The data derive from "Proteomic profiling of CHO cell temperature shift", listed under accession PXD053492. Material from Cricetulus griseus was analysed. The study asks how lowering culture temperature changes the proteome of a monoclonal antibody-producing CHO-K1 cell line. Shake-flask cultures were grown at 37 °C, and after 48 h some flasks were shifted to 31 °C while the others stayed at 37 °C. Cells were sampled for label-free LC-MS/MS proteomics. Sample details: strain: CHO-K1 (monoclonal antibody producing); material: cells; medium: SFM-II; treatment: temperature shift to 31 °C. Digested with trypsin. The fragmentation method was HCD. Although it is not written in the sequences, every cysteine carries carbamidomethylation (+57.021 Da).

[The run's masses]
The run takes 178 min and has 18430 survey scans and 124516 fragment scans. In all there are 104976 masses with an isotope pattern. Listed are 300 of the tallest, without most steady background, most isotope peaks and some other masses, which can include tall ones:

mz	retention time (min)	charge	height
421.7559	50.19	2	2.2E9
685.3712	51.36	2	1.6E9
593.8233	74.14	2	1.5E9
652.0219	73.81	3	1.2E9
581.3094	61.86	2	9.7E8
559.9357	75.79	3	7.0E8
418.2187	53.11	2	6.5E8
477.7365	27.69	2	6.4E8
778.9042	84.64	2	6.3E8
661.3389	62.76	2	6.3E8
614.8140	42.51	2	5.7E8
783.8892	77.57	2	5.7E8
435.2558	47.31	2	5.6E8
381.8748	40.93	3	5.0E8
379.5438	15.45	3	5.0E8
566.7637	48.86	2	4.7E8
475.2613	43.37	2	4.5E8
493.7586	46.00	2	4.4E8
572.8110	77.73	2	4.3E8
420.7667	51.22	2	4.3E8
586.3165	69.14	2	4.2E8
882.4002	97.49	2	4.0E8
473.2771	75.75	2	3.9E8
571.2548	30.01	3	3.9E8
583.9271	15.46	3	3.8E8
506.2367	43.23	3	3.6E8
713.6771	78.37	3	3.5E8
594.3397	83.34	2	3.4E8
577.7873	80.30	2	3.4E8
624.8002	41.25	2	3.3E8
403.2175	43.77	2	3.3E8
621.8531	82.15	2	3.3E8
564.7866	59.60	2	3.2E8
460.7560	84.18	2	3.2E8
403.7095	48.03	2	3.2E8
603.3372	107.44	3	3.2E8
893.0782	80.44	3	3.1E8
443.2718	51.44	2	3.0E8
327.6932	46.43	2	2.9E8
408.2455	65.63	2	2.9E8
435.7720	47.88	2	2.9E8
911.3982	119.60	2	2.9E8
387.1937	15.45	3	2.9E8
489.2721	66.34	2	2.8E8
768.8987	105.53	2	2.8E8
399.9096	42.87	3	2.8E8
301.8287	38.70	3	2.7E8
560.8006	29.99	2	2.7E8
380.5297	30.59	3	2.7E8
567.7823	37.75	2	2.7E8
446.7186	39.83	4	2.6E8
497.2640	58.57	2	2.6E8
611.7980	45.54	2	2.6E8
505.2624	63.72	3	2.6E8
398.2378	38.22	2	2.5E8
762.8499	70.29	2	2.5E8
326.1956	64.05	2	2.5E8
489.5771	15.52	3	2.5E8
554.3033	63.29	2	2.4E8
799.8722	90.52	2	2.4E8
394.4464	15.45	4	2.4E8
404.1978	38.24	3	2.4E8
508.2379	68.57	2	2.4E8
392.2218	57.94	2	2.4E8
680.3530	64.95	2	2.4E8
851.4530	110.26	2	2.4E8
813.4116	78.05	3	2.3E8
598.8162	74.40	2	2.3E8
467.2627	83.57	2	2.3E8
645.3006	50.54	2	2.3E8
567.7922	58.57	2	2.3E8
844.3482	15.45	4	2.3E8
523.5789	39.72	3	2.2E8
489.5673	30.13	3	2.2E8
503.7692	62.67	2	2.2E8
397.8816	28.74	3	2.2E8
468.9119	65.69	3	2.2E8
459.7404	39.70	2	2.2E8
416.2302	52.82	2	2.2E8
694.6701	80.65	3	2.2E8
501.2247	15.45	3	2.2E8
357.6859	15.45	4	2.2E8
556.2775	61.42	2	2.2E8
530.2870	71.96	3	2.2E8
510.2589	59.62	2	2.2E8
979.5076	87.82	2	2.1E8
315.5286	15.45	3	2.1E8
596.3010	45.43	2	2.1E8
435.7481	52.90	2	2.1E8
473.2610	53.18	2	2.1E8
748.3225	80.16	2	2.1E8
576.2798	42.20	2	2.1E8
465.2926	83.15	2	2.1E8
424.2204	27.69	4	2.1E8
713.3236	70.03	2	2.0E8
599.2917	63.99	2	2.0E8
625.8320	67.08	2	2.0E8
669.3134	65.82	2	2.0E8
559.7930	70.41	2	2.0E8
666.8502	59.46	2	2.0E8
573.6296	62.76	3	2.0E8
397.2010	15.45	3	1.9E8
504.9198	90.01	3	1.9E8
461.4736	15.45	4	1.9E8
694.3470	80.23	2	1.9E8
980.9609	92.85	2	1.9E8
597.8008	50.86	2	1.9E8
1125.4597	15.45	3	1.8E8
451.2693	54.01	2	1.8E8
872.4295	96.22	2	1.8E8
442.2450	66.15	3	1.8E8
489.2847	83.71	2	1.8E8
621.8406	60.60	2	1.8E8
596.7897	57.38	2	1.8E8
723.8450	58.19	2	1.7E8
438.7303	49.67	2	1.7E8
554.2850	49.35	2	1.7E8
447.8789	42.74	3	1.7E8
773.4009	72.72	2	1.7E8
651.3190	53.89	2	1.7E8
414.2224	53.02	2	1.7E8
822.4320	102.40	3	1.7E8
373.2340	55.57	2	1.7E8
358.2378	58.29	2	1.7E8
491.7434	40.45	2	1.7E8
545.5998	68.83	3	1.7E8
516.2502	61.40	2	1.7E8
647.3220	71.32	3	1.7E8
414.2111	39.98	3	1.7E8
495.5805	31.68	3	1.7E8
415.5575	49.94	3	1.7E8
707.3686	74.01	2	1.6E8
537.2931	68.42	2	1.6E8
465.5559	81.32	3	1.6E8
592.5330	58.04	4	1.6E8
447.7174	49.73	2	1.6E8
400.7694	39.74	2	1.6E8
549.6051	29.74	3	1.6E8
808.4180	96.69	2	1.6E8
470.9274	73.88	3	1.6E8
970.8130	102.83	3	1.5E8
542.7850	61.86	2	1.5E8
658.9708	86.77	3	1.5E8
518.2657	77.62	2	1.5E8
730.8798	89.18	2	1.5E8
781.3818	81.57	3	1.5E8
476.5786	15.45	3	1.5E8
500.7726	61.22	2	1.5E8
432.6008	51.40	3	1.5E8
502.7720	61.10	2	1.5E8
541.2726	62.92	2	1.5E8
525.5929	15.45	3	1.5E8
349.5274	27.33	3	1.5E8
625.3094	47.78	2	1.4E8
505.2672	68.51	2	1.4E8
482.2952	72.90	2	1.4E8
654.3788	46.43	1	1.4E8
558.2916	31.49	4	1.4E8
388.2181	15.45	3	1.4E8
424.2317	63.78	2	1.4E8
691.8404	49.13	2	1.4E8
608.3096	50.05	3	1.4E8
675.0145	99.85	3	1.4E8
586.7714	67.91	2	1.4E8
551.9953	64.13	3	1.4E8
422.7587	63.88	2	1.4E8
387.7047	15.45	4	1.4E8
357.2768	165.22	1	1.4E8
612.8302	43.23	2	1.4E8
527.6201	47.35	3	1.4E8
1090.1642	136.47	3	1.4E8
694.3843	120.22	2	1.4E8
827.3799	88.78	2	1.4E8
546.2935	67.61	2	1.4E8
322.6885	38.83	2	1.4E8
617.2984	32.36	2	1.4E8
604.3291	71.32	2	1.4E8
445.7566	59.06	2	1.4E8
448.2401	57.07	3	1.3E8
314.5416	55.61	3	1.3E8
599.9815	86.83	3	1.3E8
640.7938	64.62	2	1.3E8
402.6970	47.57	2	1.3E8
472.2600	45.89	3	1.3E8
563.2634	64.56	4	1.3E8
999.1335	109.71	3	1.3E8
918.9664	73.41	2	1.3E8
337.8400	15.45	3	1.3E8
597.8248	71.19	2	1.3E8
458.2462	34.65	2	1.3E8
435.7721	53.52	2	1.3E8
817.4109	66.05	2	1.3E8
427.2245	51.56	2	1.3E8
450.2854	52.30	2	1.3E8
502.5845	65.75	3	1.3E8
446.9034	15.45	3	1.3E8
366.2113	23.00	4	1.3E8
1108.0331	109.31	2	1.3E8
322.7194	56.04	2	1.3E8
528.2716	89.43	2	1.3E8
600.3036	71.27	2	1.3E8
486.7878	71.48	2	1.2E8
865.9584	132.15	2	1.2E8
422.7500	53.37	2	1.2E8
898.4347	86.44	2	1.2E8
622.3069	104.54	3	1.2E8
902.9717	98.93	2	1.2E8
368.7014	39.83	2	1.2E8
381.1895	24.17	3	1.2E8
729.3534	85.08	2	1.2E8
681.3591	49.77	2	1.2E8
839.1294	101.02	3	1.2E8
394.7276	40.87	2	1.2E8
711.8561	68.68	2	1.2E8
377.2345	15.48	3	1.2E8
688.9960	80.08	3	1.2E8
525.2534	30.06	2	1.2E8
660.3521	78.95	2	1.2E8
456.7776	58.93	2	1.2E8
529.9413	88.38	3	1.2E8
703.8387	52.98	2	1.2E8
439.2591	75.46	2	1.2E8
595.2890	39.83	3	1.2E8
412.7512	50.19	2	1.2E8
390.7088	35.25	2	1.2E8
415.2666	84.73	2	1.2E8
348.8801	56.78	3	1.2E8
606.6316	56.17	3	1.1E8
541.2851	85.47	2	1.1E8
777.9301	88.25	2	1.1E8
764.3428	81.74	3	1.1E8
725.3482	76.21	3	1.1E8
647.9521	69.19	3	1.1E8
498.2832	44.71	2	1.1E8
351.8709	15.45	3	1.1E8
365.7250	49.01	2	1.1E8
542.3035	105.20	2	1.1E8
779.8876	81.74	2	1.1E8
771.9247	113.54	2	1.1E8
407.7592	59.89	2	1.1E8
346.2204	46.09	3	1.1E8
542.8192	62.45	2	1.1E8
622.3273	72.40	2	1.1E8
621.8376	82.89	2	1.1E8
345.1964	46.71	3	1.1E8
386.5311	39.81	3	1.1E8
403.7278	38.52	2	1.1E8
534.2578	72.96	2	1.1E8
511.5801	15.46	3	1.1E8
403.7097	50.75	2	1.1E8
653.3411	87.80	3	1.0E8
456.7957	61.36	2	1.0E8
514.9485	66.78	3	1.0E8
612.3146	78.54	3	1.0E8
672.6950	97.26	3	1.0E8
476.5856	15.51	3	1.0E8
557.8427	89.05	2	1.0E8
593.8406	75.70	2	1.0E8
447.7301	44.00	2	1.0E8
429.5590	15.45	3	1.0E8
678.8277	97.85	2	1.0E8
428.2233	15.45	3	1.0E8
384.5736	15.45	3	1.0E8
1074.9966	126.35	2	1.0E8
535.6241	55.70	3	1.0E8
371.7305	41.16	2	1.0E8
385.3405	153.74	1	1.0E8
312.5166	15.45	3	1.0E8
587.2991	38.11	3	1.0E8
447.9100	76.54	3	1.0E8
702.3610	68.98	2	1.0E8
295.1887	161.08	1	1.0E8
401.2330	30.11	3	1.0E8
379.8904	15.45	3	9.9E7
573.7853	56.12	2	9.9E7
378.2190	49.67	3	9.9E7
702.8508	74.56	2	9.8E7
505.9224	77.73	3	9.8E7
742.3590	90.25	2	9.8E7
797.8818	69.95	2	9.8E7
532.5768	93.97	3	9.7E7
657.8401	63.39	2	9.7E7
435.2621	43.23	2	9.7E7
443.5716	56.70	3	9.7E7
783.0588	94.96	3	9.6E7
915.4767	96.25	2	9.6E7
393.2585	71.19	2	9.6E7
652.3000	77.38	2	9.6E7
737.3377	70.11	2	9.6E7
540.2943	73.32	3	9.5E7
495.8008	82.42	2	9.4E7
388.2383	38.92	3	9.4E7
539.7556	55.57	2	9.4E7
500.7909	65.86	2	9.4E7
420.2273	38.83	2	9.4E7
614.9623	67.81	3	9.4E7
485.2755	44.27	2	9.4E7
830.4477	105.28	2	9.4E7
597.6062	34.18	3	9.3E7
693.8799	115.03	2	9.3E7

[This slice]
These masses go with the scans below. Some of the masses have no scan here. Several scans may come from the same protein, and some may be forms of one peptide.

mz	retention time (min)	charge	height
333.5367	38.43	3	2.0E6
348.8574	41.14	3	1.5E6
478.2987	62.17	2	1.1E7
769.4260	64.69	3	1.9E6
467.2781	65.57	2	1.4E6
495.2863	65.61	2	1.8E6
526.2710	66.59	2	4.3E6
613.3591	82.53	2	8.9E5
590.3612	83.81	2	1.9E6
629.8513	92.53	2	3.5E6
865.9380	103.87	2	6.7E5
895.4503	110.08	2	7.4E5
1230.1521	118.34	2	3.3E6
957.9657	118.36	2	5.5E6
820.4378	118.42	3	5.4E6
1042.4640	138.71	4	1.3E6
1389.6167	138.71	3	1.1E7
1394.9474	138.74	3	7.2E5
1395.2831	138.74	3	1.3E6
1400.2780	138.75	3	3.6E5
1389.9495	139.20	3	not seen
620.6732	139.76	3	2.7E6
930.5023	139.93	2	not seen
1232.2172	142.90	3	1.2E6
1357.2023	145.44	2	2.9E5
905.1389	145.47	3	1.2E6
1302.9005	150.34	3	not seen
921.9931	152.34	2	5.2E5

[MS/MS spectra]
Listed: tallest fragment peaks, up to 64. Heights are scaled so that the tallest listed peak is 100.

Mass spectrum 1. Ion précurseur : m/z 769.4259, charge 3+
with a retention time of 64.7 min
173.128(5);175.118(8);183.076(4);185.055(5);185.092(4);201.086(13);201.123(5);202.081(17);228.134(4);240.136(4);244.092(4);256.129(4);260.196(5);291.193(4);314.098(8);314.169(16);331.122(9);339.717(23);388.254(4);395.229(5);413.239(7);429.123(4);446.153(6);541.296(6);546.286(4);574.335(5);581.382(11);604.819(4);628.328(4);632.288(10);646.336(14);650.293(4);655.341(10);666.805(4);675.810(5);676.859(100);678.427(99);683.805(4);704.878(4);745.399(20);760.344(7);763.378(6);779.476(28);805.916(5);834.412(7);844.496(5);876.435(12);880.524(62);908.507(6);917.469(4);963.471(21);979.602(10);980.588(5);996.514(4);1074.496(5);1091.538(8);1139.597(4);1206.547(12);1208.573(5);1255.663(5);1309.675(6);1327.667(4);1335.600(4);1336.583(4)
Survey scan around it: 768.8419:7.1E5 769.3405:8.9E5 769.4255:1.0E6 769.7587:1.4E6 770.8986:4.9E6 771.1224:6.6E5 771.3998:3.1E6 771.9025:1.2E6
Sequence: EAIVQKPAASSGSTVTTPPPLVR, secure
Protein: MAU2 chromatid cohesion factor homolog (H671_1g1165, A0A061IQY6)
Interpreted peaks: {"internal TV-28": 173.128, "y1": 175.118, "b2-18": 183.076, "b2": 201.086, "internal TV": 201.123, "internal VQ": 228.134, "internal PAA": 240.136, "y5^2": 291.193, "b3": 314.169, "y6^2": 339.717, "b4-18": 395.229, "b4": 413.239, "b5": 541.296, "y5": 581.382, "b13-18^2": 604.819, "b14-18^2": 655.341, "y6": 678.427, "b15-18^2": 704.878, "y7": 779.476, "b17-18^2": 805.916, "y8": 880.524, "b9": 908.507, "y9": 979.602, "b12": 1139.597, "b14-18": 1309.675, "b14": 1327.667}
Probably co-isolated: SNEDQSMGNWQIK (2+, m/z 768.84): b2 202.081, y2 260.196, b3 331.122, y3 388.254, b4 446.153, y4 574.335, y6 745.399, y7 876.435, y8 963.471, y10 1206.547, y11 1335.600

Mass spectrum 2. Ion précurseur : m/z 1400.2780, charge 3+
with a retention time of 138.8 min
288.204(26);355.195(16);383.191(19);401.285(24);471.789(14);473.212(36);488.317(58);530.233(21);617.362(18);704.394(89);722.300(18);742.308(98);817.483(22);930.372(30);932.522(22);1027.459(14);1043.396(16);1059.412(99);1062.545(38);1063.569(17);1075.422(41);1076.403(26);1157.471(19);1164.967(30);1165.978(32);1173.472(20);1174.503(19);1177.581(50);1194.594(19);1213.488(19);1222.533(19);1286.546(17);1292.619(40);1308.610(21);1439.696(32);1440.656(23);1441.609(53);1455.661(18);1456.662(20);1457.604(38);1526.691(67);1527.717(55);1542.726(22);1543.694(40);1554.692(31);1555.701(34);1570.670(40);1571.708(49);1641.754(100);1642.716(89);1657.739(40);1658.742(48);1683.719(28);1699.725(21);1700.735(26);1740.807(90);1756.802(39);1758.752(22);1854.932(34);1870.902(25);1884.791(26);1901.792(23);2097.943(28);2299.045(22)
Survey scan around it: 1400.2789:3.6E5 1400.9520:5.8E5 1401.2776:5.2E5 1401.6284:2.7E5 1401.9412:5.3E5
Sequence: SRDNGPDGM[+15.9949]EPEGVIESNW[+15.9949]NEIVDSFDDMNLSESLLR, uncertain or SRDNGPDGM[+15.9949]EPEGVIESNWNEIVDSFDDM[+15.9949]NLSESLLR, outside chance or SRDNGPDGMEPEGVIESNW[+15.9949]NEIVDSFDDM[+15.9949]NLSESLLR, outside chance
Positional isomers that this scan does not fully resolve.
Protein: RNA helicase (LOC100769812, A0A8C2LSK1)
Interpreted peaks, taking the likeliest candidate: {"y2": 288.204, "internal PEGV": 383.191, "y3": 401.285, "b4": 473.212, "y4": 488.317, "b5": 530.233, "y5": 617.362, "y6": 704.394, "b7": 742.308, "y7": 817.483, "y9": 1062.545, "b10": 1075.422, "b21-17^2": 1164.967, "b21^2": 1173.472, "y10": 1177.581, "y11": 1292.619, "y12": 1439.696, "y25-18^2": 1440.656, "b14": 1457.604, "y13": 1526.691, "b15": 1570.670, "y14": 1641.754, "b16": 1699.725, "y29^2": 1700.735, "y15": 1740.807, "y19": 2299.045}

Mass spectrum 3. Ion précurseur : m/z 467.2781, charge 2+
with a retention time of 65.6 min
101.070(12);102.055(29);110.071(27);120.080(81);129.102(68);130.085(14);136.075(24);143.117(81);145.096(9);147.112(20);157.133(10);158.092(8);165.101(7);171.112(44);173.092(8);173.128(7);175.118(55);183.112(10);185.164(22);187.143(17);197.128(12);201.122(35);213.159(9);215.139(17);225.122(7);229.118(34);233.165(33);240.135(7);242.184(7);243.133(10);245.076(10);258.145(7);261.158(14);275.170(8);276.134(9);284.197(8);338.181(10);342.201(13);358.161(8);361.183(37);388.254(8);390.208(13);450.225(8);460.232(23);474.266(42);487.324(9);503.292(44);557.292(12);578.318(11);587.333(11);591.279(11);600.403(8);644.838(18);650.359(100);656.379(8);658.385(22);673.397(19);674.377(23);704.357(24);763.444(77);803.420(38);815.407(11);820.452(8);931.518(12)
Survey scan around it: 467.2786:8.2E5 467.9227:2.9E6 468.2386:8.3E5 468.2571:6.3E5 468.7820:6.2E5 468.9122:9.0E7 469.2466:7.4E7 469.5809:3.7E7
Sequence: AVIFLNTR, uncertain or AVIFINTR, uncertain
The sequence fits with Ile and with Leu.
Protein: RNA helicase (LOC100769812, A0A8C2LSK1)
Interpreted peaks, taking the likeliest candidate: {"immonium F": 120.080, "a2": 143.117, "y1-17": 158.092, "b2": 171.112, "y1": 175.118, "b3": 284.197, "y3": 390.208, "y4": 503.292, "y5": 650.359, "b6": 658.385, "y6": 763.444}

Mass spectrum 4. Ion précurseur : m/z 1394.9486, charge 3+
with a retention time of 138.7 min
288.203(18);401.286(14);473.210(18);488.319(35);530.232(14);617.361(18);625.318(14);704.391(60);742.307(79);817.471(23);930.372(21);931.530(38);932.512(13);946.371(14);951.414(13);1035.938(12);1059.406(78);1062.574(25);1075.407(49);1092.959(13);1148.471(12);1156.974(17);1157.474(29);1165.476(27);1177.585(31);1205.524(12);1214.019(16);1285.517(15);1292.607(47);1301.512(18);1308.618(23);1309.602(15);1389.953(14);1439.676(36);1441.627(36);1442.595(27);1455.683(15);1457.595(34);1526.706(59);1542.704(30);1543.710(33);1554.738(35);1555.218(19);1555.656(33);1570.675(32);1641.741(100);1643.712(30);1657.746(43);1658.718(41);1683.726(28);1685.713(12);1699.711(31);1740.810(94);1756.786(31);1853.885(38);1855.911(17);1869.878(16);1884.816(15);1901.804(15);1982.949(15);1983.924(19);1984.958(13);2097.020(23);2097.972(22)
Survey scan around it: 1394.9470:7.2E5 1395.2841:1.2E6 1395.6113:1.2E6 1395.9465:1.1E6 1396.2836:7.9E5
Sequence: SRDNGPDGM[+15.9949]EPEGVIESNWNEIVDSFDDMNLSESLLR, secure
Protein: RNA helicase (LOC100769812, A0A8C2LSK1)
Interpreted peaks: {"y2": 288.203, "y3": 401.286, "b4": 473.210, "y4": 488.319, "b5": 530.232, "y5": 617.361, "internal PEGVIE": 625.318, "y6": 704.391, "b7": 742.307, "y7": 817.471, "y8": 931.530, "b9": 946.371, "y9": 1062.574, "b10": 1075.407, "b21-17^2": 1156.974, "b21-17^2 isotope": 1157.474, "b21^2": 1165.476, "y10": 1177.585, "y11": 1292.607, "b12": 1301.512, "y12": 1439.676, "b14": 1457.595, "y13": 1526.706, "y27^2": 1554.738, "b15": 1570.675, "y14": 1641.741, "b30^2": 1683.726, "b16": 1699.711, "y15": 1740.810, "y16": 1853.885, "y17": 1982.949, "y18": 2097.020}

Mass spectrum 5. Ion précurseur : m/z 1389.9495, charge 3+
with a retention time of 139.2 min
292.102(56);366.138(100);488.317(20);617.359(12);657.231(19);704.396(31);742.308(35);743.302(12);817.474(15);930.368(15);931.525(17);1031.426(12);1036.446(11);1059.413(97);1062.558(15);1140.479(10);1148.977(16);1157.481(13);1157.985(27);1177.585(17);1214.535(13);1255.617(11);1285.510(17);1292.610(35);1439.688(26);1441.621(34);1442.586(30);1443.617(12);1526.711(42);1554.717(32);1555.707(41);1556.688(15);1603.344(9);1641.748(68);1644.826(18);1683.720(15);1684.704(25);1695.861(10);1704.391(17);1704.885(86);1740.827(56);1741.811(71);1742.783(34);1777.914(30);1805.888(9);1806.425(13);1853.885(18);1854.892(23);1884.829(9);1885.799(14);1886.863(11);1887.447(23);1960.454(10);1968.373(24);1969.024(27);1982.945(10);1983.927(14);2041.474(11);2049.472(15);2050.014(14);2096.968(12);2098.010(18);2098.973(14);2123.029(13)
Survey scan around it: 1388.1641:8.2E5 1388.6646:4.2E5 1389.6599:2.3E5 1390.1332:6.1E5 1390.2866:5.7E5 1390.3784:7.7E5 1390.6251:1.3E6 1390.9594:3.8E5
Sequence: SRDNGPDGMEPEGVIESNWNEIVDSFDDMNLSESLLR via the M+1 peak, uncertain or SRDNGPDGMEPEGVIESN[+0.9840]WNEIVDSFDDMNLSESLLR, outside chance
Deamidation and a 13C precursor both add about 1 Da.
Protein: RNA helicase (LOC100769812, A0A8C2LSK1), if the peptide is right
Interpreted peaks, taking the likeliest candidate: {"y4": 488.317, "y5": 617.359, "y6": 704.396, "b7": 742.308, "y7": 817.474, "b9": 930.368, "y8": 931.525, "b10": 1059.413, "y9": 1062.558, "b21-17^2": 1148.977, "b21^2": 1157.481, "b21^2 isotope": 1157.985, "y10": 1177.585, "b12": 1285.510, "y11": 1292.610, "y12": 1439.688, "y13": 1526.711, "y27^2": 1554.717, "y14": 1641.748, "b16": 1683.720, "y15": 1740.827, "y16": 1853.885, "y16 isotope": 1854.892, "y17": 1982.945, "y18": 2096.968}

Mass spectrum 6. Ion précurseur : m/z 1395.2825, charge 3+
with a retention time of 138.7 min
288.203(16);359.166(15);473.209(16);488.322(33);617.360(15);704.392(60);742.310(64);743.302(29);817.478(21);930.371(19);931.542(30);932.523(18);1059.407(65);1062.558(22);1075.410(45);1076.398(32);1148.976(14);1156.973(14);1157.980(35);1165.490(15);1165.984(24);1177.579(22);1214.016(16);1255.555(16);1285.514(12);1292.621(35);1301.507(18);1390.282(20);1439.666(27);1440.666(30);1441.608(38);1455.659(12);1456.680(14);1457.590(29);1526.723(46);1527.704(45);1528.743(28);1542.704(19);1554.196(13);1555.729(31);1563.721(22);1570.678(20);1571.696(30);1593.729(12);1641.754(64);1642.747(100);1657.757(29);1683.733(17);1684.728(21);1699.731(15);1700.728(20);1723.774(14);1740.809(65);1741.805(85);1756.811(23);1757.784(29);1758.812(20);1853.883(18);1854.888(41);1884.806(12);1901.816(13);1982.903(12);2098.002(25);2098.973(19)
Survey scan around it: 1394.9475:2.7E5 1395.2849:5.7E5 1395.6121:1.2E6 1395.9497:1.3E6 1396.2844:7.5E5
Sequence: SRDNGPDGM[+15.9949]EPEGVIESNWNEIVDSFDDMNLSESLLR via the M+1 peak, favoured or SRDNGPDGM[+15.9949]EPEGVIESN[+0.9840]WNEIVDSFDDMNLSESLLR, outside chance
Deamidation and a 13C precursor both add about 1 Da.
Protein: RNA helicase (LOC100769812, A0A8C2LSK1)
Interpreted peaks, taking the likeliest candidate: {"y2": 288.203, "b3": 359.166, "b4": 473.209, "y4": 488.322, "y5": 617.360, "y6": 704.392, "b7": 742.310, "y7": 817.478, "y9": 1062.558, "b10": 1075.410, "b21-17^2": 1156.973, "b21^2": 1165.490, "b21^2 isotope": 1165.984, "y10": 1177.579, "y11": 1292.621, "b12": 1301.507, "y12": 1439.666, "y12 isotope": 1440.666, "b14": 1457.590, "y13": 1526.723, "b15": 1570.678, "y14": 1641.754, "y14 isotope": 1642.747, "y29-18^2": 1683.733, "b16": 1699.731, "b16 isotope": 1700.728, "y15-17": 1723.774, "y15": 1740.809, "y15 isotope": 1741.805, "y16": 1853.883, "y16 isotope": 1854.888, "y17": 1982.903}

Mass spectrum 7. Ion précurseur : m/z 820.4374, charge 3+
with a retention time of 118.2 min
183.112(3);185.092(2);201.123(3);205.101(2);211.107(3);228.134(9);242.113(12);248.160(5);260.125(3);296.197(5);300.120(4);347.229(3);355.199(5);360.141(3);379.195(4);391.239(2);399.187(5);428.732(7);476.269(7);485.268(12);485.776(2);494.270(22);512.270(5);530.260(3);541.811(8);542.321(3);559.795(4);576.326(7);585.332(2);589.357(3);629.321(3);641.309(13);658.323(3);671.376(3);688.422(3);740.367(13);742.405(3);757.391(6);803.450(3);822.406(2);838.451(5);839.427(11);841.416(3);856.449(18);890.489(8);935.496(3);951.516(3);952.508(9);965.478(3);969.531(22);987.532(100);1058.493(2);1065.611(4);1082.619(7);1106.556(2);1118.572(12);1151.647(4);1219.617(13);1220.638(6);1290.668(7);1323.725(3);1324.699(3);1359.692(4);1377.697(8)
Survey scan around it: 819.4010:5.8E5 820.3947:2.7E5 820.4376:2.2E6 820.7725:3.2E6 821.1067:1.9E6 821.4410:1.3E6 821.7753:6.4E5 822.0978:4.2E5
Sequence: LNSNTQVVLLSATMPSDVLEVTK, secure
Protein: RNA helicase (LOC100769812, A0A8C2LSK1)
Interpreted peaks: {"internal LS-18": 183.112, "internal PS": 185.092, "internal LS": 201.123, "b2-17": 211.107, "b2": 228.134, "internal SAT-18": 242.113, "y2": 248.160, "internal SAT": 260.125, "internal PSD": 300.120, "y3": 347.229, "internal PSDV": 399.187, "y4": 476.269, "y9-18^2": 485.268, "y9^2": 494.270, "internal PSDVL": 512.270, "b5": 530.260, "y10^2": 559.795, "y5": 589.357, "internal PSDVLE": 641.309, "b6": 658.323, "y6": 688.422, "b7-17": 740.367, "b7": 757.391, "y7": 803.450, "b8-18": 838.451, "b8-17": 839.427, "b8": 856.449, "y8": 890.489, "b9-18": 951.516, "b9-17": 952.508, "b9": 969.531, "y9": 987.532, "b10-17": 1065.611, "b10": 1082.619, "y10": 1118.572, "b11-18": 1151.647, "y11": 1219.617, "y12": 1290.668, "b13-18": 1323.725, "b13-17": 1324.699, "y13-18": 1359.692, "y13": 1377.697}

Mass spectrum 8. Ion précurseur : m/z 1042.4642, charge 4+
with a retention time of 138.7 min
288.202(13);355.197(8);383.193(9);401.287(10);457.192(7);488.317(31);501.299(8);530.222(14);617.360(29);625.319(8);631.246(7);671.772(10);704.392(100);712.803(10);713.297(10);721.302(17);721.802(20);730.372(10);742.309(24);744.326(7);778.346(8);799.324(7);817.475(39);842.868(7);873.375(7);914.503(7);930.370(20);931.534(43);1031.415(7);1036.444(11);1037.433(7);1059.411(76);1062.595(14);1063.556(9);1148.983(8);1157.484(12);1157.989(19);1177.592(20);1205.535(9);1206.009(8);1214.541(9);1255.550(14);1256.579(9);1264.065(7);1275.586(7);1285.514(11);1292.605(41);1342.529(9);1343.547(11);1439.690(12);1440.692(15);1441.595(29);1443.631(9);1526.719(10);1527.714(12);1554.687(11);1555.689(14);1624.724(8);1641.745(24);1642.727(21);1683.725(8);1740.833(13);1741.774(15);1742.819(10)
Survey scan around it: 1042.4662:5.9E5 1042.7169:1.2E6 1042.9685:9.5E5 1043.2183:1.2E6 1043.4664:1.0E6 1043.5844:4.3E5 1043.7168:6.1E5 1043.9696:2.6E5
Relative to scan 4, this peptide measures about 16.00 Da lighter. Shared peaks include scan 4's y6, y7, y10, y11, y12, y13, y14 and y15. Moved by the same mass: scan 4's b9 to 930.370, b10 to 1059.411, b12 to 1285.514, b14 to 1441.595, b15 to 1554.687.
Sequence: SRDNGPDGMEPEGVIESNWNEIVDSFDDMNLSESLLR, secure
Protein: RNA helicase (LOC100769812, A0A8C2LSK1)
Interpreted peaks: {"y2": 288.202, "internal PEGV": 383.193, "y3": 401.287, "y4": 488.317, "b5": 530.222, "y5": 617.360, "internal PEGVIE": 625.319, "b13^2": 671.772, "y6": 704.392, "b14^2": 721.302, "b14^2 isotope": 721.802, "b7": 742.309, "b8": 799.324, "y7": 817.475, "y8-17": 914.503, "b9": 930.370, "a10": 1031.415, "b10": 1059.411, "b21-17^2": 1148.983, "b21^2": 1157.484, "b21^2 isotope": 1157.989, "y10": 1177.592, "y11-17": 1275.586, "b12": 1285.514, "y11": 1292.605, "b13": 1342.529, "y12": 1439.690, "y12 isotope": 1440.692, "b14": 1441.595, "y13": 1526.719, "y13 isotope": 1527.714, "b15": 1554.687, "b15 isotope": 1555.689, "y14-17": 1624.724, "y14": 1641.745, "b16": 1683.725, "y15": 1740.833}

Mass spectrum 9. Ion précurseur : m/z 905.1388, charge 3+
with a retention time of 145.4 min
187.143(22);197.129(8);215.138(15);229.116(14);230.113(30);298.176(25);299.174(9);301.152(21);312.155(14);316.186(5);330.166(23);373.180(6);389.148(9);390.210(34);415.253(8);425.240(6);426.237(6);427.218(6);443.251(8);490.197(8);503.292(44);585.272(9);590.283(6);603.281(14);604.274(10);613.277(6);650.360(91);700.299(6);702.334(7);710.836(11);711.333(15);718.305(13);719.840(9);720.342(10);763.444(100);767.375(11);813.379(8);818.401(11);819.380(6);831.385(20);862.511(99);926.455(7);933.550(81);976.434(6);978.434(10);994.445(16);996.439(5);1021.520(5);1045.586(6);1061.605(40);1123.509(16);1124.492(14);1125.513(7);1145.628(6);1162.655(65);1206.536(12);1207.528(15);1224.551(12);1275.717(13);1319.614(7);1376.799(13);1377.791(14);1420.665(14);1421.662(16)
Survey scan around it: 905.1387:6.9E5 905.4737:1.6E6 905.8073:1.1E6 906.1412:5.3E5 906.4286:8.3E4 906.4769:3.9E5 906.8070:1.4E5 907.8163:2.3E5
Sequence: LDTLCDLYETLTITQAVIFLNTR, uncertain or LDTLCDLYETLTITQAVIFINTR, uncertain
The sequence fits with Ile and with Leu.
Protein: RNA helicase (LOC100769812, A0A8C2LSK1)
Interpreted peaks, taking the likeliest candidate: {"internal TL-28": 187.143, "internal TL-18": 197.129, "internal TL": 215.138, "b2": 229.116, "internal TQ": 230.113, "internal TLT-18": 298.176, "internal TQA": 301.152, "b3-18": 312.155, "internal TLT": 316.186, "b3": 330.166, "y3-17": 373.180, "internal LCD": 389.148, "y3": 390.210, "a4": 415.253, "b4-18": 425.240, "b4": 443.251, "internal DTLC": 490.197, "y4": 503.292, "b5-18": 585.272, "b5": 603.281, "y5": 650.360, "b6-18": 700.299, "b6": 718.305, "y6": 763.444, "b7-18": 813.379, "b7": 831.385, "y7": 862.511, "y8": 933.550, "b8-18": 976.434, "b8": 994.445, "y9": 1061.605, "b9": 1123.509, "y10-17": 1145.628, "y10": 1162.655, "b10-18": 1206.536, "b10": 1224.551, "b11-18": 1319.614, "y12": 1376.799, "y12 isotope": 1377.791, "b12-18": 1420.665, "b12-18 isotope": 1421.662}

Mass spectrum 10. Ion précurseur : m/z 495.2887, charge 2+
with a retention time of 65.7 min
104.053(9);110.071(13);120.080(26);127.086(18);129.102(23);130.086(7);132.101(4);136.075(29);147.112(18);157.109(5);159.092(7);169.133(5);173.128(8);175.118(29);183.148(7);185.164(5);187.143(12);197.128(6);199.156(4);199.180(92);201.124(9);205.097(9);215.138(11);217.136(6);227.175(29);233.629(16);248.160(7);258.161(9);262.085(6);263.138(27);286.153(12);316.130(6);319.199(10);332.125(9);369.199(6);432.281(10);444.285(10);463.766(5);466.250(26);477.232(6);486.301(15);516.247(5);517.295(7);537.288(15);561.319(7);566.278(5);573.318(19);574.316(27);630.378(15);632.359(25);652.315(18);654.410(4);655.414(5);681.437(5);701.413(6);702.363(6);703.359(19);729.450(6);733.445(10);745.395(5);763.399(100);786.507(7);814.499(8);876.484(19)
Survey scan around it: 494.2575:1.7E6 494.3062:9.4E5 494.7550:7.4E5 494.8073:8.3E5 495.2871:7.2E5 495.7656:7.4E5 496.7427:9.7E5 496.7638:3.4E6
Sequence: IIMAELATK, secure
Protein: Nicotinamide-nucleotide adenylyltransferase (Nmnat1, A0A9J7K2S8)
Interpreted peaks: {"immonium M": 104.053, "y1-18": 129.102, "y1-17": 130.086, "y1": 147.112, "a2": 199.180, "b2": 227.175, "y2": 248.160, "y3": 319.199, "internal MAE": 332.125, "y4": 432.281, "y5": 561.319, "y6": 632.359, "y7-18": 745.395, "y7": 763.399, "y8": 876.484}

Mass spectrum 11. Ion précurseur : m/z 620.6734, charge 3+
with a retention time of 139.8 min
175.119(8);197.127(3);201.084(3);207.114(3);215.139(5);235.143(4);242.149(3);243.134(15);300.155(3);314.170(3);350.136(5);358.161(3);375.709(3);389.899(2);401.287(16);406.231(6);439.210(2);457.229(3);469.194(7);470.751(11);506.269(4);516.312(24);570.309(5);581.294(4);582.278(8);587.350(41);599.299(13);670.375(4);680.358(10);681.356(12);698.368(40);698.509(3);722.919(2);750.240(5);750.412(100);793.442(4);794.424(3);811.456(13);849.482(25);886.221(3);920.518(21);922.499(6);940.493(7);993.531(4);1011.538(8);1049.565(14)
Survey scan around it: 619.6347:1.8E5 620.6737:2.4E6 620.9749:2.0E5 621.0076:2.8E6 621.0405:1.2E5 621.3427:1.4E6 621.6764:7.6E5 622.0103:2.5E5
Sequence: QLEDLVIEAVYADILR, secure
Protein: COP9 signalosome complex subunit 7a (Cops7a, G3GUN6)
Interpreted peaks: {"y1": 175.119, "internal EA": 201.084, "internal LE-28": 215.139, "b2": 242.149, "internal LE": 243.134, "internal EAV": 300.155, "internal IEA": 314.170, "internal YAD": 350.136, "internal LED": 358.161, "y6^2": 375.709, "y3": 401.287, "internal EDLV": 457.229, "b4-17": 469.194, "y4": 516.312, "b5-18": 581.294, "b5-17": 582.278, "y5": 587.350, "b5": 599.299, "a6": 670.375, "b6-18": 680.358, "b6": 698.368, "y6": 750.412, "b7-18": 793.442, "b7-17": 794.424, "b7": 811.456, "y7": 849.482, "y8": 920.518, "b8-18": 922.499, "b8": 940.493, "b9-18": 993.531, "b9": 1011.538, "y9": 1049.565}

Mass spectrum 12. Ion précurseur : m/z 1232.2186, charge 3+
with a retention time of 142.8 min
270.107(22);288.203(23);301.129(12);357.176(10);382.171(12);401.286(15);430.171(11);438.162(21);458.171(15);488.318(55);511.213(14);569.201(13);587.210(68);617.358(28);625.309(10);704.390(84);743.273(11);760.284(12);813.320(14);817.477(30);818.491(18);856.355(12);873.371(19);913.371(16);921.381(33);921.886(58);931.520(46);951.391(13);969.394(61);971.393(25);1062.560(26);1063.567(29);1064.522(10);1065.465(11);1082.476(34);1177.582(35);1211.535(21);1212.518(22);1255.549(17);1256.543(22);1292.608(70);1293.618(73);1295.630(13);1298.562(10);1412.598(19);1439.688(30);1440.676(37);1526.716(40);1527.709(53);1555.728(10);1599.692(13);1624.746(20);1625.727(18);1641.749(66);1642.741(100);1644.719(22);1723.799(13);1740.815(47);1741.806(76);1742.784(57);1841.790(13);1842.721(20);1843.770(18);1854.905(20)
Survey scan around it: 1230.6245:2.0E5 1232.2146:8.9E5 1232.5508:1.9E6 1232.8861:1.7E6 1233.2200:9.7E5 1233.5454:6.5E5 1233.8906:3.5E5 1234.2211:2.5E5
Relative to scan 8, the neutral mass is about 472.19 Da lighter. Recurring here: that scan's y6, y7, y10, y11, y12, y13, y14 and y15. Moved by the same mass: scan 8's b7 to 270.107 (b3 here), b9 to 458.171 (b5 here), b10 to 587.210 (b6 here), b12 to 813.320 (b8 here), b14 to 969.394 (b10 here).
Sequence: GPDGMEPEGVIESNWNEIVDSFDDMNLSESLLR, secure
Protein: RNA helicase (LOC100769812, A0A8C2LSK1)
Interpreted peaks: {"b3": 270.107, "y2": 288.203, "internal NW": 301.129, "internal NEI": 357.176, "y3": 401.286, "internal WNE": 430.171, "b5": 458.171, "y4": 488.318, "b6-18": 569.201, "b6": 587.210, "y5": 617.358, "y6": 704.390, "b8": 813.320, "y7": 817.477, "y8": 931.520, "b10-18": 951.391, "b10": 969.394, "y9": 1062.560, "y9 isotope": 1063.567, "b11": 1082.476, "y10": 1177.582, "b12": 1211.535, "y11": 1292.608, "y11 isotope": 1293.618, "b13": 1298.562, "b14": 1412.598, "y12": 1439.688, "y13": 1526.716, "y13 isotope": 1527.709, "y14-17": 1624.746, "y14": 1641.749, "y14 isotope": 1642.741, "y15-17": 1723.799, "y15": 1740.815, "y15 isotope": 1741.806, "b17": 1841.790}

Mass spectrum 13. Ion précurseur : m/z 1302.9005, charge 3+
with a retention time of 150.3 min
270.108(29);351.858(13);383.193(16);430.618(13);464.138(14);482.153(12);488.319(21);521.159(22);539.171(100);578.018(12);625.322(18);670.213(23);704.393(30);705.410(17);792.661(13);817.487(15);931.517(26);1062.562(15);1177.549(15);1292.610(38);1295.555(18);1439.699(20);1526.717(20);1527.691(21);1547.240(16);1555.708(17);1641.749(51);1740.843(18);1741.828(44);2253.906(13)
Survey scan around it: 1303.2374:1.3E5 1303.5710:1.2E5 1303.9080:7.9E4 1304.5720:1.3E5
Sequence: DN[-17.0265]GPDGMEPEGVIESNWNEIVDSFDDMNLSESLLR, outside chance
Protein: RNA helicase (LOC100769812, A0A8C2LSK1), if the peptide is right
Interpreted peaks: {"internal GPD": 270.108, "internal PEGV": 383.193, "b5-18": 464.138, "b5": 482.153, "y4": 488.319, "b6-18": 521.159, "b6": 539.171, "internal PEGVIE": 625.322, "b7": 670.213, "y6": 704.393, "y7": 817.487, "y8": 931.517, "y9": 1062.562, "y11": 1292.610, "y12": 1439.699, "y13": 1526.717, "y14": 1641.749, "y15": 1740.843}

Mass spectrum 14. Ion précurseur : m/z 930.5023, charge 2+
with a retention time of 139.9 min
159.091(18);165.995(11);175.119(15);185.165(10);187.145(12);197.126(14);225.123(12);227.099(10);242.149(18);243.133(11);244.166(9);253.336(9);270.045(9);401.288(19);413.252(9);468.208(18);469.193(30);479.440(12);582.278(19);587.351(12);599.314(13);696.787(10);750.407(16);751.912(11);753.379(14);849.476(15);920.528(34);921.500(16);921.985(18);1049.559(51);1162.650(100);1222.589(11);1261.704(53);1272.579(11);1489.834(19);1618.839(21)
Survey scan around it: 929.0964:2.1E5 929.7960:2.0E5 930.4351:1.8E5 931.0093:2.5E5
Same neutral mass as scan 11, at another charge and at about the same time. Recurring here: scan 11's b5, y1, y3, y5, y6, y7, y8 and y9.
Sequence: QLEDLVIEAVYADILR, secure
Protein: COP9 signalosome complex subunit 7a (Cops7a, G3GUN6)
Interpreted peaks: {"y1": 175.119, "b2-17": 225.123, "b2": 242.149, "internal LE": 243.133, "y3": 401.288, "b4-18": 468.208, "b4-17": 469.193, "b5-17": 582.278, "y5": 587.351, "b5": 599.314, "y6": 750.407, "y7": 849.476, "y8": 920.528, "parent-18^2": 921.500, "parent-17^2": 921.985, "y9": 1049.559, "y10": 1162.650, "y11": 1261.704, "y13": 1489.834, "y14": 1618.839}

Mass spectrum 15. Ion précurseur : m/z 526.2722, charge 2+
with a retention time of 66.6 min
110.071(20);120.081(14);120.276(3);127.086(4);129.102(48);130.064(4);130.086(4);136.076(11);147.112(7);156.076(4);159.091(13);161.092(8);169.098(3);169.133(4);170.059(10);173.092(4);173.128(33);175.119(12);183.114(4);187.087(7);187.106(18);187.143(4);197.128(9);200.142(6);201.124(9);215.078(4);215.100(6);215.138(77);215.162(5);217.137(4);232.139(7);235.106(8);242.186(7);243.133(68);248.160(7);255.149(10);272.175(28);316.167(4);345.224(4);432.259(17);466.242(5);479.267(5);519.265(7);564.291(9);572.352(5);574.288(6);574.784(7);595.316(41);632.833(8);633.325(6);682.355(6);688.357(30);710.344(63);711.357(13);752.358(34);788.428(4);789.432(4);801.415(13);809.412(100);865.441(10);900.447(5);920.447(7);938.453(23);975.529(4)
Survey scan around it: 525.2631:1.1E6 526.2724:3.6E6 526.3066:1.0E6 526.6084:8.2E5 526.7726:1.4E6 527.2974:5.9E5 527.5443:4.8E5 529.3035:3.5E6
Sequence: LEVDYSIGR, secure
Protein: COP9 signalosome complex subunit 7a (Cops7a, G3GUN6)
Interpreted peaks: {"immonium Y": 136.076, "internal SI-28": 173.128, "y1": 175.119, "internal SI-18": 183.114, "internal VD-28": 187.106, "internal SI": 201.124, "internal VD": 215.100, "a2": 215.138, "y2": 232.139, "b2": 243.133, "y3": 345.224, "y4": 432.259, "y5": 595.316, "y6": 710.344, "y7": 809.412, "y8-18": 920.447, "y8": 938.453}

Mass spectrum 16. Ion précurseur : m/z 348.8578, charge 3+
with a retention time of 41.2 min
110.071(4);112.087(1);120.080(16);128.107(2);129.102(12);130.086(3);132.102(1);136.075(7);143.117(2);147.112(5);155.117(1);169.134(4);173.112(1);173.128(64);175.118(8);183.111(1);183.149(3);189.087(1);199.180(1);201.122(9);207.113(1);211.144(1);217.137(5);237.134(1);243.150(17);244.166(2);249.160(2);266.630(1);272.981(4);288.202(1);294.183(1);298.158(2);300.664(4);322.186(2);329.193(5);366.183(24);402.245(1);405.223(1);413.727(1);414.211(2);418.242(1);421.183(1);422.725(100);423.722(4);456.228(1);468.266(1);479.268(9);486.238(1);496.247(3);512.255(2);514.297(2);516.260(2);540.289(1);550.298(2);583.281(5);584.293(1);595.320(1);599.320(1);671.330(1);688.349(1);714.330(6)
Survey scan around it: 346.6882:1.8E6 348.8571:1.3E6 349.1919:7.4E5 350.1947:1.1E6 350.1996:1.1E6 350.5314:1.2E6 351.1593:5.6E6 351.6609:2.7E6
Sequence: SLLMDRPGR, secure
Protein: Nicotinamide-nucleotide adenylyltransferase (Nmnat1, A0A9J7K2S8)
Interpreted peaks: {"immonium R-17": 112.087, "a2": 173.128, "y1": 175.118, "b2-18": 183.111, "b2": 201.122, "y4^2": 243.150, "y5^2": 300.664, "y3": 329.193, "y6^2": 366.183, "y7-17^2": 414.211, "y7^2": 422.725, "y4-17": 468.266, "y8^2": 479.268, "internal LMDR": 516.260, "y6-17": 714.330}

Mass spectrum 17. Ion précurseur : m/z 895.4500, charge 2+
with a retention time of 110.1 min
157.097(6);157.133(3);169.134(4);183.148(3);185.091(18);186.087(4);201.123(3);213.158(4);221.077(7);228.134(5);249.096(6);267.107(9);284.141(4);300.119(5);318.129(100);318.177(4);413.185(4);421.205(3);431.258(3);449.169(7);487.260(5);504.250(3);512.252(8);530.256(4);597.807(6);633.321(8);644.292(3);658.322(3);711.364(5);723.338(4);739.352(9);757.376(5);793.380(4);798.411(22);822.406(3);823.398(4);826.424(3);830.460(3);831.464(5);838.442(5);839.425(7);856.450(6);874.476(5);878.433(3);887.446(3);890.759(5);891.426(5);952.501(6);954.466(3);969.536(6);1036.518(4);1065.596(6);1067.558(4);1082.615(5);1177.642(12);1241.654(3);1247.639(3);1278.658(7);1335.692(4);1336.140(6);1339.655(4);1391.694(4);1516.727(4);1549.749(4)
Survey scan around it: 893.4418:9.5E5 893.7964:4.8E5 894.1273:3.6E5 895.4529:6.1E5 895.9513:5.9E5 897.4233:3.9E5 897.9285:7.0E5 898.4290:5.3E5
Compared with scan 7, the neutral mass is about 669.40 Da lighter. Shared peaks include scan 7's b2, b5, b7, b8, b9 and b10. Moved by the same mass: scan 7's y8 to 221.077 (y2 here), y9 to 318.129 (y3 here), y10 to 449.169 (y4 here).
Sequence: LNSNTQVVLLSATMPSD, secure
Protein: RNA helicase (LOC100769812, A0A8C2LSK1)
Interpreted peaks: {"internal PS-28": 157.097, "internal PS": 185.091, "internal LS": 201.123, "internal VL": 213.158, "y2": 221.077, "b2": 228.134, "y3-18": 300.119, "y3": 318.129, "y4": 449.169, "b5": 530.256, "b7": 757.376, "b8-18": 838.442, "b8-17": 839.425, "b8": 856.450, "b9-17": 952.501, "b9": 969.536, "b10-17": 1065.596, "b10": 1082.615}

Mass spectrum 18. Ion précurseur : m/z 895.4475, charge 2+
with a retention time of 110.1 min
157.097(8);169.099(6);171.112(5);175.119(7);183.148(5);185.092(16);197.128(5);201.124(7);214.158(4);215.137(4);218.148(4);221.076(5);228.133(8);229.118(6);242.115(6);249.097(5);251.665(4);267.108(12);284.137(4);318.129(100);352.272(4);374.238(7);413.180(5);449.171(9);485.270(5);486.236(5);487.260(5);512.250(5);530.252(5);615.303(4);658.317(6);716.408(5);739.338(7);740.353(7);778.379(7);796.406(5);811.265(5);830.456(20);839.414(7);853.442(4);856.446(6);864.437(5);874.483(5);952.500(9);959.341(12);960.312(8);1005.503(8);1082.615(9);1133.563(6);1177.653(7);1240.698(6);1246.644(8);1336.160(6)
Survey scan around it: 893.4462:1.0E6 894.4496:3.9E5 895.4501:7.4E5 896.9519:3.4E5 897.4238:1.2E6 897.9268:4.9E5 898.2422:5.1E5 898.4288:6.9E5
Same precursor as scan 17 and at about the same time. Shared peaks include scan 17's b2, b5, b8, b10, y2, y3 and y4.
Sequence: LNSNTQVVLLSATMPSD, secure
Protein: RNA helicase (LOC100769812, A0A8C2LSK1)
Interpreted peaks: {"internal PS-28": 157.097, "internal PS": 185.092, "internal LS": 201.124, "y2": 221.076, "b2": 228.133, "y3": 318.129, "y4": 449.171, "b5-18": 512.250, "b5": 530.252, "b6": 658.317, "b7-17": 740.353, "b8-17": 839.414, "b8": 856.446, "b9-17": 952.500, "b10": 1082.615, "b12": 1240.698}

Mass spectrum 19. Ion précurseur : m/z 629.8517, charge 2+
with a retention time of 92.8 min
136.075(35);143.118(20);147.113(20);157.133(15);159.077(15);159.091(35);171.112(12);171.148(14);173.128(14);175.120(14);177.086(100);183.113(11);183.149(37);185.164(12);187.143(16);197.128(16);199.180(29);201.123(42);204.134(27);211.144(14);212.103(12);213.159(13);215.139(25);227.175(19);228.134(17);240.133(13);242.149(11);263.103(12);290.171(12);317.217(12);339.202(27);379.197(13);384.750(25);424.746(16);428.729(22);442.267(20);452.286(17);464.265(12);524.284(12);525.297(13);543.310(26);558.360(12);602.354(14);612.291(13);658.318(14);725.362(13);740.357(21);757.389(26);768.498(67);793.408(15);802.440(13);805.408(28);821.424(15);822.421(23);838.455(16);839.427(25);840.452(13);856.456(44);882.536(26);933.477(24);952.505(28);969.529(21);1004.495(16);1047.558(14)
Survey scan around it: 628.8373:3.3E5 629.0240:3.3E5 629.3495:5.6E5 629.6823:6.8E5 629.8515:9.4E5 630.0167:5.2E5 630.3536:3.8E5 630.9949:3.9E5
Relative to scan 18, this peptide measures about 531.19 Da lighter. Recurring here: that scan's b2, b6 and b8.
Sequence: LNSNTQVVLLSA, secure
Protein: RNA helicase (LOC100769812, A0A8C2LSK1)
Interpreted peaks: {"y2-18": 159.077, "y2": 177.086, "b2": 228.134, "y3": 290.171, "b6": 658.318, "b7-17": 740.357, "b7": 757.389, "b8-18": 838.455, "b8-17": 839.427, "b8": 856.456, "b9-17": 952.505, "b9": 969.529}

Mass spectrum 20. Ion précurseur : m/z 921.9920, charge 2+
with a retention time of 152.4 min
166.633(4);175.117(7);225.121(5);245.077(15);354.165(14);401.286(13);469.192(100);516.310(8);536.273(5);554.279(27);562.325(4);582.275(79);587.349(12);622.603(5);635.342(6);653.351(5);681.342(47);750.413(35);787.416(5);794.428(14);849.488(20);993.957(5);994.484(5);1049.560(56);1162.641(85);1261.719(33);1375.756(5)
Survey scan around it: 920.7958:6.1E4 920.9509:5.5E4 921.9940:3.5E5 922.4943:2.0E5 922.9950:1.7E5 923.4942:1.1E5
Relative to scan 14, this peptide measures about 17.02 Da lighter. Recurring here: that scan's y1, y3, y5, y6, y7, y9, y10 and y11. Shifted by that mass: that scan's b2 to 225.121.
Sequence: [-17.0265]-QLEDLVIEAVYADILR, secure
Protein: COP9 signalosome complex subunit 7a (Cops7a, G3GUN6)
Interpreted peaks: {"y1": 175.117, "b2": 225.121, "internal ED": 245.077, "b3": 354.165, "y3": 401.286, "b4": 469.192, "y4": 516.310, "a5": 554.279, "b5": 582.275, "y5": 587.349, "a6": 653.351, "b6": 681.342, "y6": 750.413, "b7": 794.428, "y7": 849.488, "y9": 1049.560, "y10": 1162.641, "y11": 1261.719}

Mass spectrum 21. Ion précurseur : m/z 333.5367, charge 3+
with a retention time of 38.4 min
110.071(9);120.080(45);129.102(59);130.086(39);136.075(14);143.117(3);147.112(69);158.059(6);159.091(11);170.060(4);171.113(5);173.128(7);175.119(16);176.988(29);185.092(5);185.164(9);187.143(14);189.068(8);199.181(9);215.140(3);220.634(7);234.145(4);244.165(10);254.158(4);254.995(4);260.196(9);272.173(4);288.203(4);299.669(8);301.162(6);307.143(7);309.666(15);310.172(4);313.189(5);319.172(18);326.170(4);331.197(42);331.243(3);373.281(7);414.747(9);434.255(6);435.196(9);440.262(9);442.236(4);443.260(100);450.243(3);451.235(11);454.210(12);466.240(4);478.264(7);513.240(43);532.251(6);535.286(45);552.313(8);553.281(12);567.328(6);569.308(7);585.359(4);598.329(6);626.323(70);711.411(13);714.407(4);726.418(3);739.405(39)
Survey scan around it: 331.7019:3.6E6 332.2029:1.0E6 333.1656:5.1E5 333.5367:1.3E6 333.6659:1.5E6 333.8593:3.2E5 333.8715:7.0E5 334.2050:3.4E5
Sequence: LGSRPDLIK, secure
Protein: Inactive hydroxysteroid dehydrogenase-like protein 1 (Hsdl1, A0A9J7FRG6)
Interpreted peaks: {"y1-18": 129.102, "y1-17": 130.086, "a2": 143.117, "y1": 147.112, "b2": 171.113, "y3^2": 187.143, "y2": 260.196, "internal GSR": 301.162, "internal PDL": 326.170, "y3": 373.281, "y7^2": 414.747, "y8-18^2": 434.255, "y8^2": 443.260, "y5": 585.359, "a6": 598.329, "b6": 626.323, "a7": 711.411, "b7": 739.405}

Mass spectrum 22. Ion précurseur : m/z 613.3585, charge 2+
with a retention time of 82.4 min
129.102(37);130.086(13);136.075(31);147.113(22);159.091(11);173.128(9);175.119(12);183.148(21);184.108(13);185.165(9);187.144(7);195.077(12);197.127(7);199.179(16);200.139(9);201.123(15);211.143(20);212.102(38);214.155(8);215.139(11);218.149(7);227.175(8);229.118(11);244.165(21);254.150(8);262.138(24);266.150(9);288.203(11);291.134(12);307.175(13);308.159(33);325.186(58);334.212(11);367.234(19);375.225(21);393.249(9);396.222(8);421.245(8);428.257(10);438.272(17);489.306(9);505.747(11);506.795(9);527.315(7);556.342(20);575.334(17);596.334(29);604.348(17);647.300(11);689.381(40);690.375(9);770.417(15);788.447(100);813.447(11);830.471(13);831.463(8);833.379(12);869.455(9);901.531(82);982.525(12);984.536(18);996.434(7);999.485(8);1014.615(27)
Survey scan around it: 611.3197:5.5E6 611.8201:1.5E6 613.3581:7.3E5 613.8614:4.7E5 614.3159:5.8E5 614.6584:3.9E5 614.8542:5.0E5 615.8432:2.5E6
Sequence: NPLIVNSIIDK, secure
Protein: rRNA adenine N(6)-methyltransferase (Dimt1, G3GV26)
Interpreted peaks: {"y1-18": 129.102, "y1-17": 130.086, "y1": 147.113, "internal SI-28": 173.128, "internal PL-28": 183.148, "a2": 184.108, "b2-17": 195.077, "internal LI-28": 199.179, "internal SI": 201.123, "internal PL": 211.143, "b2": 212.102, "internal LI": 227.175, "internal ID": 229.118, "y2": 262.138, "b3-18": 307.175, "b3-17": 308.159, "b3": 325.186, "y3": 375.225, "b4-17": 421.245, "b4": 438.272, "y10^2": 556.342, "y5": 575.334, "parent-18^2": 604.348, "y6": 689.381, "y7": 788.447, "y8": 901.531, "y9": 1014.615}

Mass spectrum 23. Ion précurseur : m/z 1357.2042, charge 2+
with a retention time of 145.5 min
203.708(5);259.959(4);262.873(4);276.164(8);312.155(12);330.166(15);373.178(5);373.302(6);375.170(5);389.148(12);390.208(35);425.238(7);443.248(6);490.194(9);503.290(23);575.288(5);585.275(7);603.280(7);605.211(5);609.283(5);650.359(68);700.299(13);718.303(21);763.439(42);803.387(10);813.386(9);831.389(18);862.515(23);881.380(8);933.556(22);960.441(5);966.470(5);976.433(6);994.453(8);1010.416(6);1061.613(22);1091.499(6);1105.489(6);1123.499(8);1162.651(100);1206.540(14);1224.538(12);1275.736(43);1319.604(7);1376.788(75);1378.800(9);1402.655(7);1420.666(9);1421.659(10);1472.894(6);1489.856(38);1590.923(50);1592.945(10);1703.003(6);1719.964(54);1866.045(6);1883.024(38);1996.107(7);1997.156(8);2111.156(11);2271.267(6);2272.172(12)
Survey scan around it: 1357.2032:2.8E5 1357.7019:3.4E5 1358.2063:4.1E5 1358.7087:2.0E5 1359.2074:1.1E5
Sequence: LDTLCDLYETLTITQAVIFLNTR, uncertain or LDTLCDLYETLTITQAVIFINTR, uncertain
The sequence fits with Ile and with Leu.
Protein: RNA helicase (LOC100769812, A0A8C2LSK1)
Interpreted peaks, taking the likeliest candidate: {"y2": 276.164, "b3-18": 312.155, "b3": 330.166, "y3-17": 373.178, "internal TLC": 375.170, "internal LCD": 389.148, "y3": 390.208, "b4-18": 425.238, "b4": 443.248, "internal DTLC": 490.194, "y4": 503.290, "a5": 575.288, "b5-18": 585.275, "b5": 603.280, "y5": 650.359, "b6-18": 700.299, "b6": 718.303, "y6": 763.439, "b7-18": 813.386, "b7": 831.389, "y7": 862.515, "y8": 933.556, "b8-18": 976.433, "b8": 994.453, "y9": 1061.613, "b9-18": 1105.489, "b9": 1123.499, "y10": 1162.651, "b10-18": 1206.540, "b10": 1224.538, "y11": 1275.736, "b11-18": 1319.604, "y12": 1376.788, "b12-18": 1420.666, "b12-18 isotope": 1421.659, "y13": 1489.856, "y14": 1590.923, "y15": 1719.964, "y16": 1883.024, "y17": 1996.107, "y18": 2111.156}

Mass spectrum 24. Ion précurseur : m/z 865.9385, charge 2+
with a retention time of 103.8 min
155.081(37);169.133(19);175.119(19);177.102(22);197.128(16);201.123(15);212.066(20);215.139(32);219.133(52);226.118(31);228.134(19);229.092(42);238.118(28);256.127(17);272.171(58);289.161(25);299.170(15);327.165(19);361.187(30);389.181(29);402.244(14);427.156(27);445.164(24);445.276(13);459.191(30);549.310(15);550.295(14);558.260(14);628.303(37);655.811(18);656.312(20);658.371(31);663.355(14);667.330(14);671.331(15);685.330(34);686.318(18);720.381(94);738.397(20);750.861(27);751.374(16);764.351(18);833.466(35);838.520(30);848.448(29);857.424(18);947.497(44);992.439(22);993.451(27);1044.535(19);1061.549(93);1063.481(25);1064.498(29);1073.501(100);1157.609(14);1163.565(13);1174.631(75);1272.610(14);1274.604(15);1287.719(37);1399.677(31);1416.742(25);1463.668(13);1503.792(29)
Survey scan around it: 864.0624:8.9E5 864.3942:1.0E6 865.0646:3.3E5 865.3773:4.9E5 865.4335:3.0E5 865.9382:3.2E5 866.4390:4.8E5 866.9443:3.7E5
Sequence: unidentified

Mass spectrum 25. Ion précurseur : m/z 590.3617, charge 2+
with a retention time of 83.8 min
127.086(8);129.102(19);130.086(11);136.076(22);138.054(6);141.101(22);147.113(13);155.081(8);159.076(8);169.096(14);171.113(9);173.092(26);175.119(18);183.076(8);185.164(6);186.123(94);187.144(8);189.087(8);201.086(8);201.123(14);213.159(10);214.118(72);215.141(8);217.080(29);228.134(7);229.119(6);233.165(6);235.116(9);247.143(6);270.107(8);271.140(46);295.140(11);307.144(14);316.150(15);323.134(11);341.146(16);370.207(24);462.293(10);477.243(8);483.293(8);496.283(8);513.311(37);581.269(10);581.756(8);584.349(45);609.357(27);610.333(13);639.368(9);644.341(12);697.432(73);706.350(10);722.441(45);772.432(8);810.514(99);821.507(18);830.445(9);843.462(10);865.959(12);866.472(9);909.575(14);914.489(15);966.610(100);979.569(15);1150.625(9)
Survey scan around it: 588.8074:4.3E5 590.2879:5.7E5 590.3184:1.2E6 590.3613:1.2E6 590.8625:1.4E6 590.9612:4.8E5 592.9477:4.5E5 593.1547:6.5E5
Sequence: NVGVILAPLQR, secure
Protein: Nicotinamide-nucleotide adenylyltransferase (Nmnat1, A0A9J7K2S8)
Interpreted peaks: {"internal AP-28": 141.101, "internal AP": 169.096, "y1": 175.119, "internal VI-28": 185.164, "a2": 186.123, "internal VI": 213.159, "b2": 214.118, "b3": 271.140, "b4": 370.207, "b5": 483.293, "y4-17": 496.283, "y4": 513.311, "y5": 584.349, "y6": 697.432, "y7": 810.514, "y8": 909.575, "y9": 966.610}
Probably co-isolated: EASAVLFTITK (2+, m/z 590.33): y1 147.113, b2 201.086, y4 462.293, y5 609.357, y6 722.441, y7 821.507

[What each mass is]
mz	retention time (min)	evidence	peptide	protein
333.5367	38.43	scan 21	LGSRPDLIK	Hsdl1
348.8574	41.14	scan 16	SLLMDRPGR	Nmnat1
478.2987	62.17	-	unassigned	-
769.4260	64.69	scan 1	EAIVQKPAASSGSTVTTPPPLVR	MAU2 chromatid cohesion factor homolog (A0A061IQY6)
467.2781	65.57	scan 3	AVIFLNTR (I or L uncertain)	RNA helicase (A0A8C2LSK1)
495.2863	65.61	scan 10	IIMAELATK	Nmnat1
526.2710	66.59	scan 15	LEVDYSIGR	Cops7a
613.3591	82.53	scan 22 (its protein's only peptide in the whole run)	NPLIVNSIIDK	Dimt1 (rests on one peptide)
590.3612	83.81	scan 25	NVGVILAPLQR	Nmnat1
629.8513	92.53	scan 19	LNSNTQVVLLSA	RNA helicase (A0A8C2LSK1)
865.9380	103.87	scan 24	unassigned	-
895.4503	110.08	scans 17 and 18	LNSNTQVVLLSATMPSD	RNA helicase (A0A8C2LSK1)
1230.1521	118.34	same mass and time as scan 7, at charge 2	LNSNTQVVLLSATMPSDVLEVTK	RNA helicase (A0A8C2LSK1)
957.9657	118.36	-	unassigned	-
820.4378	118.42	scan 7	LNSNTQVVLLSATMPSDVLEVTK	RNA helicase (A0A8C2LSK1)
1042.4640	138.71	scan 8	SRDNGPDGMEPEGVIESNWNEIVDSFDDMNLSESLLR	RNA helicase (A0A8C2LSK1)
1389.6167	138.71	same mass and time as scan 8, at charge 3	SRDNGPDGMEPEGVIESNWNEIVDSFDDMNLSESLLR	RNA helicase (A0A8C2LSK1)
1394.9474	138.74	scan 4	SRDNGPDGM[+15.9949]EPEGVIESNWNEIVDSFDDMNLSESLLR	RNA helicase (A0A8C2LSK1)
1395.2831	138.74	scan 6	SRDNGPDGM[+15.9949]EPEGVIESNWNEIVDSFDDMNLSESLLR via the M+1 peak (uncertain)	RNA helicase (A0A8C2LSK1)
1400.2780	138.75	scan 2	SRDNGPDGM[+15.9949]EPEGVIESNW[+15.9949]NEIVDSFDDMNLSESLLR (site uncertain)	RNA helicase (A0A8C2LSK1)
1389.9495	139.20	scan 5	SRDNGPDGMEPEGVIESNWNEIVDSFDDMNLSESLLR via the M+1 peak (uncertain)	RNA helicase (A0A8C2LSK1), if the peptide is right
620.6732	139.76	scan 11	QLEDLVIEAVYADILR	Cops7a
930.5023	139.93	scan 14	QLEDLVIEAVYADILR	Cops7a
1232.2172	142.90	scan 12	GPDGMEPEGVIESNWNEIVDSFDDMNLSESLLR	RNA helicase (A0A8C2LSK1)
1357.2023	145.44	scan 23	LDTLCDLYETLTITQAVIFLNTR (I or L uncertain)	RNA helicase (A0A8C2LSK1)
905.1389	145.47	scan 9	LDTLCDLYETLTITQAVIFLNTR (I or L uncertain)	RNA helicase (A0A8C2LSK1)
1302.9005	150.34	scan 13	DN[-17.0265]GPDGMEPEGVIESNWNEIVDSFDDMNLSESLLR (only a guess)	RNA helicase (A0A8C2LSK1), if the peptide is right
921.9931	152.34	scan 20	[-17.0265]-QLEDLVIEAVYADILR	Cops7a

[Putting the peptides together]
- Scans 2, 3, 4, 6, 7, 8, 9, 12, 17, 18, 19 and 23: 7 peptides of RNA helicase (LOC100769812, A0A8C2LSK1). These scans cover residues 9-45, 203-225 and 260-282 of its 406 residues. Scans 5 and 13 may belong here too.
- Scans 10, 16 and 25: 3 peptides of Nicotinamide-nucleotide adenylyltransferase (Nmnat1, A0A9J7K2S8). These scans cover residues 115-123, 165-173 and 311-321 of its 333 residues.
- Scans 11, 14, 15 and 20: 2 peptides of COP9 signalosome complex subunit 7a (Cops7a, G3GUN6). These scans cover residues 127-142 and 152-160 of its 275 residues.